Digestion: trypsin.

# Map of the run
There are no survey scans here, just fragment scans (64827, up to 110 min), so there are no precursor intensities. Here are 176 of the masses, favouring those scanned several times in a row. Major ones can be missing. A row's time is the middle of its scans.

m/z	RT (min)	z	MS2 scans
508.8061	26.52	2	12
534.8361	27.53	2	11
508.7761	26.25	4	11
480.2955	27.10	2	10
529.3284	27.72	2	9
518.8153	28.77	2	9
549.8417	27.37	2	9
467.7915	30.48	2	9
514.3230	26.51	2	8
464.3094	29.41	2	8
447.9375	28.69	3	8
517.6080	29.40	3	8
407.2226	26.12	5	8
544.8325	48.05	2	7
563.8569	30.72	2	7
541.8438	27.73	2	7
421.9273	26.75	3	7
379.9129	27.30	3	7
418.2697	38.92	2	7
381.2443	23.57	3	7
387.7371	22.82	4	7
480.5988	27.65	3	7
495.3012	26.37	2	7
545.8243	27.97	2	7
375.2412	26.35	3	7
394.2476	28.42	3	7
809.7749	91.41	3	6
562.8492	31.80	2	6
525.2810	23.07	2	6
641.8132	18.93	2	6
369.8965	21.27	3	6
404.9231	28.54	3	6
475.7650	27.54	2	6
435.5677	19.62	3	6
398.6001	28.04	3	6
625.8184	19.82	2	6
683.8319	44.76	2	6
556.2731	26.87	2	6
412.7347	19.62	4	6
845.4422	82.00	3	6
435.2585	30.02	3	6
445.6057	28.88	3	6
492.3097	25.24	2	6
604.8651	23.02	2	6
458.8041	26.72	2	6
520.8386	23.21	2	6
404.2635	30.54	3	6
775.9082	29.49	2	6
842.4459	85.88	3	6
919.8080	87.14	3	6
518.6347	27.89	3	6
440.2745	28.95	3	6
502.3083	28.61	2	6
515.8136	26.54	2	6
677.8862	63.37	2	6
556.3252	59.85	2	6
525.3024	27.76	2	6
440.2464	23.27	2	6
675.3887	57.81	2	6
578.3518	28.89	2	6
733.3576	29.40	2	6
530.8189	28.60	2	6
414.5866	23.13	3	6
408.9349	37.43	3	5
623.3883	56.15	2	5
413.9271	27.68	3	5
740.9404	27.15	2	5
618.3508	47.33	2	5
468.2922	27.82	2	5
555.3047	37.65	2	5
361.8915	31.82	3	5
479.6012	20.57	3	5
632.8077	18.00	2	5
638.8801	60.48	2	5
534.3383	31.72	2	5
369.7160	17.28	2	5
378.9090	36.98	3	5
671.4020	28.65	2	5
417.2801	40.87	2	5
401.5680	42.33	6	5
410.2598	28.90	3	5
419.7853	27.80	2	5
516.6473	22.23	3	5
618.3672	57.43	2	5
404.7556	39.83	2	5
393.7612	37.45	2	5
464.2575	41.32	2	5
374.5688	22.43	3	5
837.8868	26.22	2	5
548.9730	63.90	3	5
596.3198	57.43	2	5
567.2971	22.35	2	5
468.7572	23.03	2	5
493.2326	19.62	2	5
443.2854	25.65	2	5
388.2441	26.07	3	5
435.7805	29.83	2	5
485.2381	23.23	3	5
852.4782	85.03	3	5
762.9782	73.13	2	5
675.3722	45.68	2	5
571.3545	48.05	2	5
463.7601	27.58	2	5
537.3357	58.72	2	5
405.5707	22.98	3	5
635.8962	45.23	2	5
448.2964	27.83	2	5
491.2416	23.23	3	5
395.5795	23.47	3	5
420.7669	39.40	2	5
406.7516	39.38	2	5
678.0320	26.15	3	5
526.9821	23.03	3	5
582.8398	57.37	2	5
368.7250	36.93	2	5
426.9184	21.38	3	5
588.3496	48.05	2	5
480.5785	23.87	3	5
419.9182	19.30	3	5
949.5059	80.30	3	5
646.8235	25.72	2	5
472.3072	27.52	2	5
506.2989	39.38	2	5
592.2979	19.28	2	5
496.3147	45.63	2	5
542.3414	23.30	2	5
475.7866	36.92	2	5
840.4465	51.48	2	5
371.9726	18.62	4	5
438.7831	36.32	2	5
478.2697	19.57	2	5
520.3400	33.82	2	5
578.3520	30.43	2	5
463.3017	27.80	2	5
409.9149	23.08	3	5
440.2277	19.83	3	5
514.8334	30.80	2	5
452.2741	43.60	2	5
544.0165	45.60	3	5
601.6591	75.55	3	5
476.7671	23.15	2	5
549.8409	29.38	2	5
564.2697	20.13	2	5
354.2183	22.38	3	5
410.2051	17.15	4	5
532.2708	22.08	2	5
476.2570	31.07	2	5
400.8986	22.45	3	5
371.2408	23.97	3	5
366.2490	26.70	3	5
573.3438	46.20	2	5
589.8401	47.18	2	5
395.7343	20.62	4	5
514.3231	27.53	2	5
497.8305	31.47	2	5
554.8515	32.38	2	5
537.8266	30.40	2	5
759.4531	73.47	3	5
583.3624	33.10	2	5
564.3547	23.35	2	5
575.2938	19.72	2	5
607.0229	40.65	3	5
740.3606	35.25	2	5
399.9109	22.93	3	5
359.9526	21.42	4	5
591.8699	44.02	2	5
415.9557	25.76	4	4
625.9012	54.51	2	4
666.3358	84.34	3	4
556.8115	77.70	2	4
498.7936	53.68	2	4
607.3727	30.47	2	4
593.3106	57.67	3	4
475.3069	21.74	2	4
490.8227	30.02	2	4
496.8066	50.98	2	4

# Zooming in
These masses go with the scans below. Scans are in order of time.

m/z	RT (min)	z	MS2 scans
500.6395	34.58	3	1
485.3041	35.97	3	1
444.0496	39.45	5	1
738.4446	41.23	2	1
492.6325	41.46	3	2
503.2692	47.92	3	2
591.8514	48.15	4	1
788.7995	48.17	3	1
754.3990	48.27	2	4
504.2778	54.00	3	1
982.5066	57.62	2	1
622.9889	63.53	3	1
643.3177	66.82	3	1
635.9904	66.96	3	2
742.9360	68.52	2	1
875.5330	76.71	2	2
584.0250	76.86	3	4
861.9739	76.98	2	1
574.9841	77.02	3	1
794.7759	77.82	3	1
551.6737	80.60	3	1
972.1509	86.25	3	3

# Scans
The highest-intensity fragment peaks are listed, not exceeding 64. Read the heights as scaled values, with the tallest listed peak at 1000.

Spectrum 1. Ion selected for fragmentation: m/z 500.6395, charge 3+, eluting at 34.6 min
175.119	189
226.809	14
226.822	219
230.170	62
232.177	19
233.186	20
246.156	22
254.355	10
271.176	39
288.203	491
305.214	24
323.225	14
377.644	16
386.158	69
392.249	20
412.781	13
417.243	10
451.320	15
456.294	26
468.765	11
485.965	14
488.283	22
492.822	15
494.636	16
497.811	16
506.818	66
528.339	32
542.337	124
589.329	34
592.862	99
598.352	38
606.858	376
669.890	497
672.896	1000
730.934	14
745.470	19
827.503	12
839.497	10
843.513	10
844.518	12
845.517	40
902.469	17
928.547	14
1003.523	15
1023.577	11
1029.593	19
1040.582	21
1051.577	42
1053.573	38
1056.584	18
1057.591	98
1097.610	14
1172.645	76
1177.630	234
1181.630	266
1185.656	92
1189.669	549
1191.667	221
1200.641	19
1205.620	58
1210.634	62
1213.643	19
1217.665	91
Ranked matches:
1. [TMTpro]-SK[TMTpro]STAEIR: 99%
Interpreted peaks:
175.119 y1
271.176 y2-NH3
288.203 y2
305.214 cleaved tag
392.249 b1
412.781 b2²⁺
417.243 y3
456.294 b3²⁺
488.283 y4
494.636 parent-H2O³⁺
497.811 b4-H2O²⁺
506.818 b4²⁺
542.337 b5²⁺
589.329 y5
606.858 b6²⁺

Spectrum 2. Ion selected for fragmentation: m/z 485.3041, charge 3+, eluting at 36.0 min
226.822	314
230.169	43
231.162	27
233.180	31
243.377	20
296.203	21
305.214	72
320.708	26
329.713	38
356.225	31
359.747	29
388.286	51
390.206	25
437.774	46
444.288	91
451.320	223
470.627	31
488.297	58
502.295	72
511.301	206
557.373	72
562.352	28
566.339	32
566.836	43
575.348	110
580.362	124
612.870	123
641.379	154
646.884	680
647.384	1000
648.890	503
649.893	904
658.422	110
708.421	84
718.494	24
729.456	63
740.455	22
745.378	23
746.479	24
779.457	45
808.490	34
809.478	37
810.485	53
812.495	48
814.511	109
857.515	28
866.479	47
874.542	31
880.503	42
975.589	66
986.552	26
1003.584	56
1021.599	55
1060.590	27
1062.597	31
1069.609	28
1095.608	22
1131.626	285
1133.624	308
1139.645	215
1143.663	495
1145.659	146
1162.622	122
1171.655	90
Ranked matches:
1. [TMTpro]-RITAQEK[TMTpro]: 99%
Interpreted peaks:
231.162 b1²⁺
305.214 cleaved tag
329.713 b3-NH3²⁺
437.774 b5²⁺
451.320 y1
488.297 y6-H2O²⁺
502.295 b6²⁺
557.373 b2-NH3
562.352 y2-H2O
580.362 y2
658.422 b3-NH3
708.421 y3
729.456 b4-NH3
746.479 b4
779.457 y4
857.515 b5-NH3
874.542 b5
880.503 y5
975.589 a6
986.552 b6-NH3
1003.584 b6

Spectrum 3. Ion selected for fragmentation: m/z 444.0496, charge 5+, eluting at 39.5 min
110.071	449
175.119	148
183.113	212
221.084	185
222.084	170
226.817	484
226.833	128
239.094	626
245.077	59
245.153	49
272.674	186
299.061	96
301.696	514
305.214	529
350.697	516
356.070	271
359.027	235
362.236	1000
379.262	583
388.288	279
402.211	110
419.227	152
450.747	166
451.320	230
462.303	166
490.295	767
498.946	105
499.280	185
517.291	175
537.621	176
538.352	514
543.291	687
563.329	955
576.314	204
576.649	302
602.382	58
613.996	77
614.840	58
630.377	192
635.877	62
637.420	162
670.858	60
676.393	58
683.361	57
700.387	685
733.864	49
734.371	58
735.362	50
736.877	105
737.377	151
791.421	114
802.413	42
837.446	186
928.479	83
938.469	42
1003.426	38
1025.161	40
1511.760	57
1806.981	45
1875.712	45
Ranked matches:
1. [TMTpro]-GQVDENK[TMTpro]HHGALFR: 99%
Interpreted peaks:
110.071 H immonium
175.119 y1
245.077 internal-DE
305.214 cleaved tag
350.697 y6²⁺
362.236 b1
419.227 y7²⁺
462.303 a2
490.295 b2
543.291 y11³⁺
563.329 y5
576.314 y12³⁺
576.649 y12³⁺ M+1
676.393 internal-ENK[TMTpro]
683.361 y6-NH3
700.387 y6
791.421 internal-DENK[TMTpro]
837.446 y7

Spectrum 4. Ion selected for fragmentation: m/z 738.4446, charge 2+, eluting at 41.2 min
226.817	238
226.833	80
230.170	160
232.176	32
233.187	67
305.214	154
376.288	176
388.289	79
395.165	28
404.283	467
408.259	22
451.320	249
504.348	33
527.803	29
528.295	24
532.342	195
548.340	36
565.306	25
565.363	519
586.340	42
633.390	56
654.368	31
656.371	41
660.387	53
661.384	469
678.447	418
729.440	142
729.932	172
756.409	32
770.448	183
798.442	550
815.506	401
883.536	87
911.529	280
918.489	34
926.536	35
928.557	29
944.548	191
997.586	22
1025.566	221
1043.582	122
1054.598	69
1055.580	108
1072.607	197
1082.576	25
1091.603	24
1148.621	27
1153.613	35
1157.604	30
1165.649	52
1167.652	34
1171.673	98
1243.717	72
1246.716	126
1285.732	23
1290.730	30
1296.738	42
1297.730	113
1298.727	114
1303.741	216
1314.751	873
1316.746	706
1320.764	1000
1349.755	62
Ranked matches:
1. [TMTpro]-VQEHLNK[TMTpro]: 99%
Interpreted peaks:
305.214 cleaved tag
376.288 a1
395.165 internal-QEH
404.283 b1
408.259 y4²⁺
451.320 y1
504.348 a2
527.803 y6-H2O²⁺
528.295 y6-NH3²⁺
532.342 b2
548.340 y2-NH3
565.363 y2
633.390 a3
661.384 b3
678.447 y3
729.440 parent-H2O²⁺
729.932 parent-NH3²⁺
770.448 a4
798.442 b4
815.506 y4
883.536 a5
911.529 b5
926.536 y5-H2O
944.548 y5
1025.566 b6
1054.598 y6-H2O
1055.580 y6-NH3
1072.607 y6

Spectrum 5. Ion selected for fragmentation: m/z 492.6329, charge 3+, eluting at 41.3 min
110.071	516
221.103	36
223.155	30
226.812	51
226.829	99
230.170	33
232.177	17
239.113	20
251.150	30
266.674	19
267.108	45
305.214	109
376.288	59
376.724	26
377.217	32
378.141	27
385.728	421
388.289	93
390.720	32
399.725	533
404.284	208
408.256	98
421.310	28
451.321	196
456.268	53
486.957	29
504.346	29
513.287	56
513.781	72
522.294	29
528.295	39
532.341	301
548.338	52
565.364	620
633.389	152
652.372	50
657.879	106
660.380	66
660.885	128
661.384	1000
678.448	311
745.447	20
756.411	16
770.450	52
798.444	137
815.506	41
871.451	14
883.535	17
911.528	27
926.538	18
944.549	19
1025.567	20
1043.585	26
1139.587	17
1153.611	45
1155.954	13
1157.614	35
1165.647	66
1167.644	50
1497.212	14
Same neutral mass as scan 4, at another charge and at about the same time. Recurring here: scan 4's b5, b6, y1, y2, y3, y4, y4²⁺ and y5.
Ranked matches:
1. [TMTpro]-VQEHLNK[TMTpro]: 99%
Interpreted peaks:
110.071 H immonium
223.155 internal-HL-CO
239.113 internal-EH-CO
251.150 internal-HL
267.108 internal-EH
305.214 cleaved tag
376.288 a1
390.720 b4-H2O²⁺
399.725 b4²⁺
404.284 b1
408.256 y4²⁺
451.321 y1
456.268 b5²⁺
486.957 parent-NH3³⁺
504.346 a2
513.287 b6²⁺
528.295 y6-NH3²⁺
532.341 b2
548.338 y2-NH3
565.364 y2
633.389 a3
661.384 b3
678.448 y3
770.450 a4
798.444 b4
815.506 y4
883.535 a5
911.528 b5
926.538 y5-H2O
944.549 y5
1025.567 b6

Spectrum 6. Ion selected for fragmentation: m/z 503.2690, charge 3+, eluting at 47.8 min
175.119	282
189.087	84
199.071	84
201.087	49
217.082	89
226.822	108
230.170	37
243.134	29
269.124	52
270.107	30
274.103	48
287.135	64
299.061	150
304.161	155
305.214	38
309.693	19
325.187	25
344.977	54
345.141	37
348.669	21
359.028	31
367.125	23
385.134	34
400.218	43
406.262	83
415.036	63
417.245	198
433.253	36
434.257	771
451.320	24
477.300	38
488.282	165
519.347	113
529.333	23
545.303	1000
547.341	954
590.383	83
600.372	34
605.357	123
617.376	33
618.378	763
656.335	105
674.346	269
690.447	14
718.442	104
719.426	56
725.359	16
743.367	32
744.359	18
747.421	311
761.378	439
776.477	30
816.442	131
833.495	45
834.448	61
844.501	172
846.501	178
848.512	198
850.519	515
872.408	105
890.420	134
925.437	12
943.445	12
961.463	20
Ranked matches:
1. [TMTpro]-ELAESEGAIER: 99%
Interpreted peaks:
175.119 y1
189.087 internal-ES-CO
199.071 internal-ES-H2O
201.087 internal-AE
217.082 internal-ES
243.134 internal-IE
274.103 internal-SEG
287.135 y2-NH3
304.161 y2
305.214 cleaved tag
345.141 internal-SEGA
400.218 y3-NH3
406.262 a1
417.245 y3
434.257 b1
488.282 y4
519.347 a2
529.333 b2-H2O
545.303 y5
547.341 b2
590.383 a3
600.372 b3-H2O
618.378 b3
656.335 y6-H2O
674.346 y6
719.426 a4
743.367 y7-H2O
747.421 b4
761.378 y7
816.442 b5-H2O
834.448 b5
872.408 y8-H2O
890.420 y8
943.445 y9-H2O
961.463 y9

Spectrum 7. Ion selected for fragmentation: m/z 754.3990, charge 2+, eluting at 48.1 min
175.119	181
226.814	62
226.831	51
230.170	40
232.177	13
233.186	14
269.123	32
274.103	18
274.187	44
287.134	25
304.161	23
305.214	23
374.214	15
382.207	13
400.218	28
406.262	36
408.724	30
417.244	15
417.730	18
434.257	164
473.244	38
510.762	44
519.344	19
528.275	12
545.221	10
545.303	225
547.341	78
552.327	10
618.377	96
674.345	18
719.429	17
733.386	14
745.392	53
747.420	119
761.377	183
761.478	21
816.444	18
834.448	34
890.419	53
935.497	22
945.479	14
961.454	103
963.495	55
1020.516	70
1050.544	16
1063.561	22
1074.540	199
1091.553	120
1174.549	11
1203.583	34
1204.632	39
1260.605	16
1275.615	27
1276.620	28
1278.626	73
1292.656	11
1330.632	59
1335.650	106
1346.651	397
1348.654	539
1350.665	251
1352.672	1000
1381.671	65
The same neutral mass as scan 6, in a different charge state and at about the same time. Recurring here: that scan's y1, y2, y3, y5, y6, y7, y8 and y9.
Ranked matches:
1. [TMTpro]-ELAESEGAIER: 99%
Interpreted peaks:
175.119 y1
274.103 internal-SEG
287.134 y2-NH3
304.161 y2
305.214 cleaved tag
400.218 y3-NH3
406.262 a1
417.244 y3
434.257 b1
519.344 a2
528.275 y5-NH3
545.303 y5
547.341 b2
618.377 b3
674.345 y6
719.429 a4
745.392 parent-H2O²⁺
747.420 b4
761.377 y7
816.444 b5-H2O
834.448 b5
890.419 y8
935.497 a6
945.479 b6-H2O
961.454 y9
963.495 b6
1020.516 b7
1063.561 a8
1074.540 y10
1091.553 b8
1204.632 b9

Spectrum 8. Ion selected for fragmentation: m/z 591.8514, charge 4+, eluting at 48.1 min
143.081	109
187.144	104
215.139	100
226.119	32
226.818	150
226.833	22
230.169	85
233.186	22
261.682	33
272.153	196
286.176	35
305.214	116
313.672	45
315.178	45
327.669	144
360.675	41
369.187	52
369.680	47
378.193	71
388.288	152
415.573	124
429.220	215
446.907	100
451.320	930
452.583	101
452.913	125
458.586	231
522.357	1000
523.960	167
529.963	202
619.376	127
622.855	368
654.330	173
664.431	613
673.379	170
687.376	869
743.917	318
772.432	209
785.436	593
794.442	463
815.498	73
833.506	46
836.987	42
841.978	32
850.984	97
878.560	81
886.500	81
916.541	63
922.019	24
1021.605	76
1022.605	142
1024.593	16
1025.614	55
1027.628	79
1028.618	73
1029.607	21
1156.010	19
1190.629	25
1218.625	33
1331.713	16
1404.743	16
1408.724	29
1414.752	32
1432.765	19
Ranked matches:
1. TGRNPQTGK[TMTpro]EITIAAAK[TMTpro]: 99%
Interpreted peaks:
143.081 internal-AA
187.144 internal-IT-CO
215.139 internal-IT
226.119 internal-PQ
261.682 y2²⁺
286.176 internal-TIA
305.214 cleaved tag
315.178 b3
327.669 b6²⁺
369.187 b7-H2O²⁺
369.680 b7-NH3²⁺
378.193 b7²⁺
415.573 b9³⁺
429.220 b4
451.320 y1
458.586 b10³⁺
522.357 y2
529.963 b12³⁺
619.376 internal-GK[TMTpro]E
622.855 b9²⁺
654.330 b6
664.431 y4
687.376 b10²⁺
743.917 b11²⁺
785.436 b12-H2O²⁺
794.442 b12²⁺
841.978 b13-H2O²⁺
850.984 b13²⁺
878.560 y6
886.500 b14²⁺
922.019 b15²⁺
1025.614 y14²⁺

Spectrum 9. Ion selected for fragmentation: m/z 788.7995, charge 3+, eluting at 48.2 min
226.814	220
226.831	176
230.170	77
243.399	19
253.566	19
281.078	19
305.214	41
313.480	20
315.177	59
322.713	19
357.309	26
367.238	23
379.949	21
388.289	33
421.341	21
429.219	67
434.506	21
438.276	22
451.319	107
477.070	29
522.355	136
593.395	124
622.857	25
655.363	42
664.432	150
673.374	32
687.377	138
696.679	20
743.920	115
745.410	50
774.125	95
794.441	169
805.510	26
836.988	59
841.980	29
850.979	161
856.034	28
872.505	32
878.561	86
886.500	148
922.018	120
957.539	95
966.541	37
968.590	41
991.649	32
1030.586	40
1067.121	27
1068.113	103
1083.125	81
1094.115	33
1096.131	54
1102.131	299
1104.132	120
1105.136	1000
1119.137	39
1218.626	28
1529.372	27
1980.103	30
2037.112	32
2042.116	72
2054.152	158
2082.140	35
The same neutral mass as scan 8, in a different charge state and at about the same time. Recurring here: scan 8's b12²⁺, b13²⁺, b14²⁺, b15²⁺, y1, y2, y4 and y6.
Ranked matches:
1. TGRNPQTGK[TMTpro]EITIAAAK[TMTpro]: 99%
Interpreted peaks:
305.214 cleaved tag
315.177 b3
429.219 b4
451.319 y1
522.355 y2
593.395 y3
622.857 b9²⁺
664.432 y4
687.377 b10²⁺
743.920 b11²⁺
794.441 b12²⁺
805.510 y10²⁺
841.980 b13-H2O²⁺
850.979 b13²⁺
856.034 y11²⁺
878.561 y6
886.500 b14²⁺
922.018 b15²⁺
957.539 b16²⁺
968.590 y13²⁺
991.649 y7

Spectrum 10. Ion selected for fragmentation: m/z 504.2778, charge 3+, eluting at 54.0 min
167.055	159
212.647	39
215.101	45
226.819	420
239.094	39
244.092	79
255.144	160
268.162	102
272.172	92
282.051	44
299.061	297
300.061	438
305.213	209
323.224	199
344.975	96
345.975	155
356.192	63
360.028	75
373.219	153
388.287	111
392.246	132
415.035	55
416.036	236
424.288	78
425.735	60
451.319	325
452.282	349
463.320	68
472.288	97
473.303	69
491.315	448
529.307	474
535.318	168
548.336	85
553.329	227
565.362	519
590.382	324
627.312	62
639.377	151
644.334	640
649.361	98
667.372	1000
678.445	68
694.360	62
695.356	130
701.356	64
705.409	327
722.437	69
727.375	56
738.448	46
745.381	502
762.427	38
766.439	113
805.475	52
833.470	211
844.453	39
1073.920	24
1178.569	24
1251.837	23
Ranked matches:
1. [TMTpro]-FTNVTN[Deamidated]GVTPR: 99%
Interpreted peaks:
255.144 y2-NH3
272.172 y2
305.213 cleaved tag
356.192 y3-NH3
373.219 y3
424.288 a1
452.282 b1
472.288 y4
529.307 y5
535.318 b2-H2O
553.329 b2
627.312 y6-NH3
639.377 a3
644.334 y6
649.361 b3-H2O
667.372 b3
727.375 y7-H2O
738.448 a4
745.381 y7
766.439 b4
844.453 y8

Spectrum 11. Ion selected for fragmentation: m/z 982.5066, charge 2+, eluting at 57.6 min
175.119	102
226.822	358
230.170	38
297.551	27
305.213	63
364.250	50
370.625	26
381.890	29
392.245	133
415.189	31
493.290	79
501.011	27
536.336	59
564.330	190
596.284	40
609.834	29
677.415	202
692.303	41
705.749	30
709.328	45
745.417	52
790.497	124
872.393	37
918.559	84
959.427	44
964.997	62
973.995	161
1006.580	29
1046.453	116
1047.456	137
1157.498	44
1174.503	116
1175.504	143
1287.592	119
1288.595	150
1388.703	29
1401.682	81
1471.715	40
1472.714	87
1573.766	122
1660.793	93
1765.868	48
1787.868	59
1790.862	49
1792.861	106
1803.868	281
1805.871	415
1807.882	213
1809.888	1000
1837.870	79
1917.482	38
Ranked matches:
1. [TMTpro]-STALLQSSYNYQER: 99%
Interpreted peaks:
175.119 y1
305.213 cleaved tag
364.250 a1
392.245 b1
415.189 y3-NH3
493.290 b2
536.336 a3
564.330 b3
677.415 b4
692.303 y5-NH3
709.328 y5
790.497 b5
872.393 y6
918.559 b6
959.427 y7
973.995 parent-NH3²⁺
1046.453 y8
1047.456 y8 M+1
1174.503 y9
1175.504 y9 M+1
1287.592 y10
1288.595 y10 M+1
1471.715 y12

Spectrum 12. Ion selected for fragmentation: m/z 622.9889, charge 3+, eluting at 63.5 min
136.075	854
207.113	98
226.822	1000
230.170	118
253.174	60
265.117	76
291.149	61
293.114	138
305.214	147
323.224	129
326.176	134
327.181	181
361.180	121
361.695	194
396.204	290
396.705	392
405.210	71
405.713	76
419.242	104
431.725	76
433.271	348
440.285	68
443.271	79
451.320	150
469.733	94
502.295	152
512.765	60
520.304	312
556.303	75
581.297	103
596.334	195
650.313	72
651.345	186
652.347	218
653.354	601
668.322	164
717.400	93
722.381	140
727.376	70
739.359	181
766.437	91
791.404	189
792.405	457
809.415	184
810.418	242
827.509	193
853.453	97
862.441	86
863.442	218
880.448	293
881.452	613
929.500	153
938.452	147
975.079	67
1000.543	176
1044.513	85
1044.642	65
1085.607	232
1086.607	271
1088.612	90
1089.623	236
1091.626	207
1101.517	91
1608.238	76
Ranked matches:
1. [TMTpro]-EM[Oxidation]SAQAYLPHMLR: 99%
Interpreted peaks:
136.075 Y immonium
305.214 cleaved tag
327.181 y5²⁺
419.242 y3
556.303 y4
581.297 b2
650.313 b3-H2O
653.354 y5
668.322 b3
739.359 b4
766.437 y6
929.500 y7
938.452 b6
1000.543 y8
1101.517 b7

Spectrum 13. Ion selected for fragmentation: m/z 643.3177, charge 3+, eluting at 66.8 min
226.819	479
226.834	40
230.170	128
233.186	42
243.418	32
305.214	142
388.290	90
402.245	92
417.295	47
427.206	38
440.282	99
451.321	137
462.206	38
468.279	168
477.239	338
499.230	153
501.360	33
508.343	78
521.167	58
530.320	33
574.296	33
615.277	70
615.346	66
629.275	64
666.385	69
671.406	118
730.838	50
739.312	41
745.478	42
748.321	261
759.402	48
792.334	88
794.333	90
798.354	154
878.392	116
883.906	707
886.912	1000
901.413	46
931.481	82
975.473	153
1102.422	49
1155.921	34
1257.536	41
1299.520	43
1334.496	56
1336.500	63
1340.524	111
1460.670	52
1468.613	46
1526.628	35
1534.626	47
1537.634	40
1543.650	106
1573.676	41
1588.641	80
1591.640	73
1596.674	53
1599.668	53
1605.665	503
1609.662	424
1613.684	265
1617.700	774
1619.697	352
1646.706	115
Ranked matches:
1. [TMTpro]-YFGTSDMEYGK[TMTpro] plus a sodium ion in place of a proton (+21.982 Da), site not determined: 40%
Interpreted peaks:
305.214 cleaved tag
440.282 a1
451.321 y1
468.279 b1
477.239 y5²⁺
508.343 y2
615.346 b2
671.406 y3
730.838 y10²⁺
975.473 b6
1257.536 b8
1460.670 y10

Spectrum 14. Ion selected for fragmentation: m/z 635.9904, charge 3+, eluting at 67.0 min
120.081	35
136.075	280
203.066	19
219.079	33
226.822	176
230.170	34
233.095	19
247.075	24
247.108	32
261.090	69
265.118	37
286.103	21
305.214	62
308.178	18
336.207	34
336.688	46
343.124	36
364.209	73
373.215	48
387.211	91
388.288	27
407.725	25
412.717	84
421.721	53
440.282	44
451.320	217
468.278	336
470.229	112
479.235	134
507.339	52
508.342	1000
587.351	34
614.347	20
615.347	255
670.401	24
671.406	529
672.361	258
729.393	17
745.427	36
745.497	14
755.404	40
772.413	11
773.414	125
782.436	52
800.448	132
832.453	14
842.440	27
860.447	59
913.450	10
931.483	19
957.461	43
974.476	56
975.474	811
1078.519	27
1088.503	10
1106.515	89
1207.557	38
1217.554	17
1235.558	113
Ranked matches:
1. [TMTpro]-YFGTSDMEYGK[TMTpro]: 99%
Interpreted peaks:
120.081 F immonium
136.075 Y immonium
203.066 internal-SD
219.079 internal-DM-CO
233.095 internal-ME-CO
247.075 internal-DM
261.090 internal-ME
305.214 cleaved tag
336.207 y3²⁺
440.282 a1
451.320 y1
468.278 b1
508.342 y2
587.351 a2
615.347 b2
671.406 y3
755.404 b4-H2O
773.414 b4
782.436 y4-H2O
800.448 y4
832.453 a5
842.440 b5-H2O
860.447 b5
931.483 y5
957.461 b6-H2O
975.474 b6
1078.519 a7
1088.503 b7-H2O
1106.515 b7
1207.557 a8
1217.554 b8-H2O
1235.558 b8

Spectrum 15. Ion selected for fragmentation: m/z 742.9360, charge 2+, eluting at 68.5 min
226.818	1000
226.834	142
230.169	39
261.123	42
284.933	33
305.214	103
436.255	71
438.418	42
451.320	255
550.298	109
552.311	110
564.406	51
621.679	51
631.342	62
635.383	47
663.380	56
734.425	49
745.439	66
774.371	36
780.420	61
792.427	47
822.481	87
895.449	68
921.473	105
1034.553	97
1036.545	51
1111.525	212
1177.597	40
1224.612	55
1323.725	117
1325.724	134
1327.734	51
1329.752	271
Ranked matches:
1. [TMTpro]-MNIEELK[TMTpro]: 99%
Interpreted peaks:
305.214 cleaved tag
436.255 b1
451.320 y1
550.298 b2
564.406 y2
635.383 a3
663.380 b3
734.425 parent-NH3²⁺
792.427 b4
822.481 y4
921.473 b5
1034.553 b6

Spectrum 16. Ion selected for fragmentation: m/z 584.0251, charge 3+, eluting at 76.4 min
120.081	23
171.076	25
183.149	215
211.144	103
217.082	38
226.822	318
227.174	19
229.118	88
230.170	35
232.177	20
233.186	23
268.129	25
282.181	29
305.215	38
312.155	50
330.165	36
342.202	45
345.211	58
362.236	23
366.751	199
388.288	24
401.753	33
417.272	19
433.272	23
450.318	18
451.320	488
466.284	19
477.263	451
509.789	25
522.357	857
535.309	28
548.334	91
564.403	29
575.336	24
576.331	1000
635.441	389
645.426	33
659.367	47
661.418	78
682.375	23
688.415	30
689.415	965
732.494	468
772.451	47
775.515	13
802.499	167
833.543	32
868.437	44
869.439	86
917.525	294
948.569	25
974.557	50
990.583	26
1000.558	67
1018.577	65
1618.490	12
Ranked matches:
1. [TMTpro]-GDVILDTPLAK[TMTpro]: 99%
Interpreted peaks:
183.149 internal-PL-CO
211.144 internal-PL
217.082 internal-DT
227.174 internal-IL
229.118 internal-LD
282.181 internal-PLA
305.215 cleaved tag
312.155 internal-LDT-H2O
330.165 internal-LDT
342.202 internal-ILD
362.236 b1
366.751 y4²⁺
417.272 y5²⁺
451.320 y1
477.263 b2
522.357 y2
548.334 a3
576.331 b3
635.441 y3
661.418 a4
689.415 b4
732.494 y4
802.499 b5
833.543 y5
917.525 b6
948.569 y6
990.583 a7
1000.558 b7-H2O
1018.577 b7

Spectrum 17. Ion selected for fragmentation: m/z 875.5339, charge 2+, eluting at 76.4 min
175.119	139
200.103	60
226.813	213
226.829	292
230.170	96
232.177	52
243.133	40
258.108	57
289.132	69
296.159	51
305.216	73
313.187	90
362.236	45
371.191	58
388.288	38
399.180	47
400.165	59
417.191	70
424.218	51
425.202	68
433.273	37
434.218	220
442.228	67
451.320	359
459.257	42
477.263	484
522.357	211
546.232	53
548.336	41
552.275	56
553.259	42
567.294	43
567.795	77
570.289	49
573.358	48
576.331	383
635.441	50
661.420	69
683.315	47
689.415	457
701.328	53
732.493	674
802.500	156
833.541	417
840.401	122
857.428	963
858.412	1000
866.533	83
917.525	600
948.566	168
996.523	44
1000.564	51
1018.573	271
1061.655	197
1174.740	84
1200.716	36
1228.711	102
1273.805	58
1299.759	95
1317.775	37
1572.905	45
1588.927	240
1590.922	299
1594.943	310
Same neutral mass as scan 16, at another charge and at about the same time. Recurring here: scan 16's b6, b7, y1, y2, y3, y4, y5 and y6.
Ranked matches:
1. [TMTpro]-GDVILDTPLAK[TMTpro]: 99%
Interpreted peaks:
305.216 cleaved tag
362.236 b1
451.320 y1
459.257 b2-H2O
477.263 b2
522.357 y2
548.336 a3
576.331 b3
635.441 y3
661.420 a4
689.415 b4
732.493 y4
802.500 b5
833.541 y5
866.533 parent-H2O²⁺
917.525 b6
948.566 y6
1000.564 b7-H2O
1018.573 b7
1061.655 y7
1174.740 y8
1200.716 a9
1228.711 b9
1273.805 y9
1299.759 b10

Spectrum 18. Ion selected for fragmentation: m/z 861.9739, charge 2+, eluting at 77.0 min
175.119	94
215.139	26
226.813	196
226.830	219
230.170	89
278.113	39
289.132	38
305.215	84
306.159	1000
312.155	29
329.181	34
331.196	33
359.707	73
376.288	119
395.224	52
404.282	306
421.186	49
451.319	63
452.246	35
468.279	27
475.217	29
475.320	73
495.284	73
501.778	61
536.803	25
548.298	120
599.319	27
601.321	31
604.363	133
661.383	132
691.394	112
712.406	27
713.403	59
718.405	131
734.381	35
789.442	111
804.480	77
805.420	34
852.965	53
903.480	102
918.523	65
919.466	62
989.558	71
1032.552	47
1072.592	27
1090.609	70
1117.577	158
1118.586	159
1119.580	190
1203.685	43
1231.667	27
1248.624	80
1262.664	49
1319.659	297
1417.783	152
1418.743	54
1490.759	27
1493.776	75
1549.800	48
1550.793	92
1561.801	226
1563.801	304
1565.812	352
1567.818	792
Ranked matches:
1. [TMTpro]-VAESLNATLVDMR: 99%
Interpreted peaks:
175.119 y1
215.139 internal-TL
289.132 y2-NH3
305.215 cleaved tag
306.159 y2
376.288 a1
404.282 b1
421.186 y3
475.320 b2
604.363 b3
691.394 b4
734.381 y6
804.480 b5
805.420 y7
852.965 parent-H2O²⁺
918.523 b6
919.466 y8
989.558 b7
1032.552 y9
1072.592 b8-H2O
1090.609 b8
1119.580 y10
1203.685 b9
1248.624 y11
1319.659 y12
1417.783 b11

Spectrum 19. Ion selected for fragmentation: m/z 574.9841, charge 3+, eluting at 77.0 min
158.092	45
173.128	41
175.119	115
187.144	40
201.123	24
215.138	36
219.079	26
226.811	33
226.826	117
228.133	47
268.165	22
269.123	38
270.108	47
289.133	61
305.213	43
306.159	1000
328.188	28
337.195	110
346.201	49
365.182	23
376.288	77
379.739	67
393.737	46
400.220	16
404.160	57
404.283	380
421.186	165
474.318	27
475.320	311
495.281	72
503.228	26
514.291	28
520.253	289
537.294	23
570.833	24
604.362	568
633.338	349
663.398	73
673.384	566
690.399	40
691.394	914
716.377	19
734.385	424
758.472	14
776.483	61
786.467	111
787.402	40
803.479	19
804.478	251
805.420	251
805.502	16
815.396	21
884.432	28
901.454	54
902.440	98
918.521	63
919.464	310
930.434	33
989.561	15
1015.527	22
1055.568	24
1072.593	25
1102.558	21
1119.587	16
The same neutral mass as scan 18, in a different charge state and at about the same time. Recurring here: that scan's b7, y1, y2, y3, y6, y7, y8 and y10.
Ranked matches:
1. [TMTpro]-VAESLNATLVDMR: 99%
Interpreted peaks:
158.092 y1-NH3
173.128 internal-SL-CO
175.119 y1
187.144 internal-TL-CO
201.123 internal-SL
215.138 internal-TL
228.133 internal-LN
289.133 y2-NH3
305.213 cleaved tag
306.159 y2
328.188 internal-LVD
376.288 a1
400.220 internal-LNAT
404.160 y3-NH3
404.283 b1
421.186 y3
475.320 b2
503.228 y4-NH3
520.253 y4
604.362 b3
633.338 y5
663.398 a4
673.384 b4-H2O
691.394 b4
716.377 y6-H2O
734.385 y6
776.483 a5
786.467 b5-H2O
804.478 b5
805.420 y7
901.454 y8-H2O
902.440 y8-NH3
918.521 b6
919.464 y8
989.561 b7
1015.527 y9-NH3
1072.593 b8-H2O
1102.558 y10-NH3
1119.587 y10

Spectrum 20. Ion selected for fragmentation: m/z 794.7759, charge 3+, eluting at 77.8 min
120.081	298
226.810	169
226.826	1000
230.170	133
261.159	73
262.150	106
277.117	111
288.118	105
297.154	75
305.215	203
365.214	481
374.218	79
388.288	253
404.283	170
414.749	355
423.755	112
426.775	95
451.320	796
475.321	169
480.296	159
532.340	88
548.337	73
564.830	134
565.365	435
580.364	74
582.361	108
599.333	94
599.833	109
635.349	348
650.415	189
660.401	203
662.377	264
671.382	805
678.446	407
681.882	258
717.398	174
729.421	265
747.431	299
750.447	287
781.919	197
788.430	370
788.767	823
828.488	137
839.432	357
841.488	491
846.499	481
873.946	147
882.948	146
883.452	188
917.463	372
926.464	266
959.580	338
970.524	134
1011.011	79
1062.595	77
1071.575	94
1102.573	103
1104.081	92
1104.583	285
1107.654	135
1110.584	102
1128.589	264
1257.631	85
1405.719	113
Ranked matches: none found

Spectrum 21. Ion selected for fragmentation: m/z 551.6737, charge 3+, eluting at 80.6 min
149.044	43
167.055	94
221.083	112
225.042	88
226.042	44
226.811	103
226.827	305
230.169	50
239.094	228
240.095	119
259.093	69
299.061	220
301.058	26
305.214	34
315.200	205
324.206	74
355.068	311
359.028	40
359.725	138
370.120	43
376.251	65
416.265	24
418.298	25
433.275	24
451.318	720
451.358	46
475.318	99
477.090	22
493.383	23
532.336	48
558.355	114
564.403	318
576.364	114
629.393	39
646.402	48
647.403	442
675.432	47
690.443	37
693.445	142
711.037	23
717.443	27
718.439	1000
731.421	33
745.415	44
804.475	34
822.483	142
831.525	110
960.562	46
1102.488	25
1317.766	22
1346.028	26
Ranked matches:
1. [TMTpro]-ATGLALEELK[TMTpro]: 98%
Interpreted peaks:
259.093 internal-EE
305.214 cleaved tag
376.251 b1
451.318 y1
564.403 y2
629.393 b4-H2O
647.403 b4
675.432 y3-H2O
690.443 a5
693.445 y3
718.439 b5
804.475 y4-H2O
822.483 y4
831.525 b6
960.562 b7

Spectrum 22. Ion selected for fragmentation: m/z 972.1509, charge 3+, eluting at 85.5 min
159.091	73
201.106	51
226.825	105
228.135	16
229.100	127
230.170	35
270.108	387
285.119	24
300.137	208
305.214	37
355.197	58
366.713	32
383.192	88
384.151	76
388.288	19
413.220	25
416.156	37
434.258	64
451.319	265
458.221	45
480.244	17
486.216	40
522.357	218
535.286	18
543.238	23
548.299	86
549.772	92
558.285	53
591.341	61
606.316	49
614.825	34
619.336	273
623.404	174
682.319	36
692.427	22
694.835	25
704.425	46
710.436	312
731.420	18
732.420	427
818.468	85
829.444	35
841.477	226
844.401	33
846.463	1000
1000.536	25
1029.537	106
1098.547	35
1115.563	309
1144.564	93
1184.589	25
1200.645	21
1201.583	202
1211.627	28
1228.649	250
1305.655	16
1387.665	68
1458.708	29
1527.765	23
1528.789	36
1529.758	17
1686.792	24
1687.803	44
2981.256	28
Ranked matches:
1. [TMTpro]-ENALNPGDLPMAWGN[Deamidated]GMMSTAK[TMTpro]: 99%
Interpreted peaks:
159.091 W immonium
201.106 internal-PM-CO
228.135 internal-LN
229.100 internal-PM
270.108 internal-PGD
300.137 internal-PMA
305.214 cleaved tag
383.192 internal-PGDL
384.151 internal-NPGD
413.220 internal-LPMA
416.156 internal-WGN[Deamidated]G
434.258 b1
451.319 y1
480.244 internal-PGDLP
486.216 internal-PMAW
522.357 y2
543.238 internal-PMAWG
548.299 b2
591.341 a3
619.336 b3
623.404 y3
692.427 y4-H2O
704.425 a4
710.436 y4
732.420 b4
818.468 a5
841.477 y5
846.463 b5
1000.536 b7
1029.537 y7
1098.547 b8-NH3
1115.563 b8
1144.564 y8
1200.645 a9
1201.583 y9
1211.627 b9-NH3
1228.649 b9
1387.665 y10
1458.708 y11
1527.765 b12
1686.792 y13
1687.803 y13 M+1

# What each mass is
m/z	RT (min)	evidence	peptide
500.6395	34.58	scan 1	[TMTpro]-SK[TMTpro]STAEIR
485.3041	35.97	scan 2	[TMTpro]-RITAQEK[TMTpro]
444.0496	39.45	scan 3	[TMTpro]-GQVDENK[TMTpro]HHGALFR
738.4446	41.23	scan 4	[TMTpro]-VQEHLNK[TMTpro]
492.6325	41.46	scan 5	[TMTpro]-VQEHLNK[TMTpro]
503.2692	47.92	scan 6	[TMTpro]-ELAESEGAIER
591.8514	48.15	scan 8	TGRNPQTGK[TMTpro]EITIAAAK[TMTpro]
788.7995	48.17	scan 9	TGRNPQTGK[TMTpro]EITIAAAK[TMTpro]
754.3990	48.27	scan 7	[TMTpro]-ELAESEGAIER
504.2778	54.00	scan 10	[TMTpro]-FTNVTN[Deamidated]GVTPR
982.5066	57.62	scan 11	[TMTpro]-STALLQSSYNYQER
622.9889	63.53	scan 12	[TMTpro]-EM[Oxidation]SAQAYLPHMLR
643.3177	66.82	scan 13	[TMTpro]-YFGTSDMEYGK[TMTpro] with a sodium ion in place of a proton (+21.982 Da); the site is not settled (only a guess)
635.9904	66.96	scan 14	[TMTpro]-YFGTSDMEYGK[TMTpro]
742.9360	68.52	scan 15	[TMTpro]-MNIEELK[TMTpro]
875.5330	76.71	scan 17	[TMTpro]-GDVILDTPLAK[TMTpro]
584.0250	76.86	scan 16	[TMTpro]-GDVILDTPLAK[TMTpro]
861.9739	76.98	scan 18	[TMTpro]-VAESLNATLVDMR
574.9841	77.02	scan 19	[TMTpro]-VAESLNATLVDMR
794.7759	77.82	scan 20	unassigned
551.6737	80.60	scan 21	[TMTpro]-ATGLALEELK[TMTpro]
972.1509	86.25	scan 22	[TMTpro]-ENALNPGDLPMAWGN[Deamidated]GMMSTAK[TMTpro]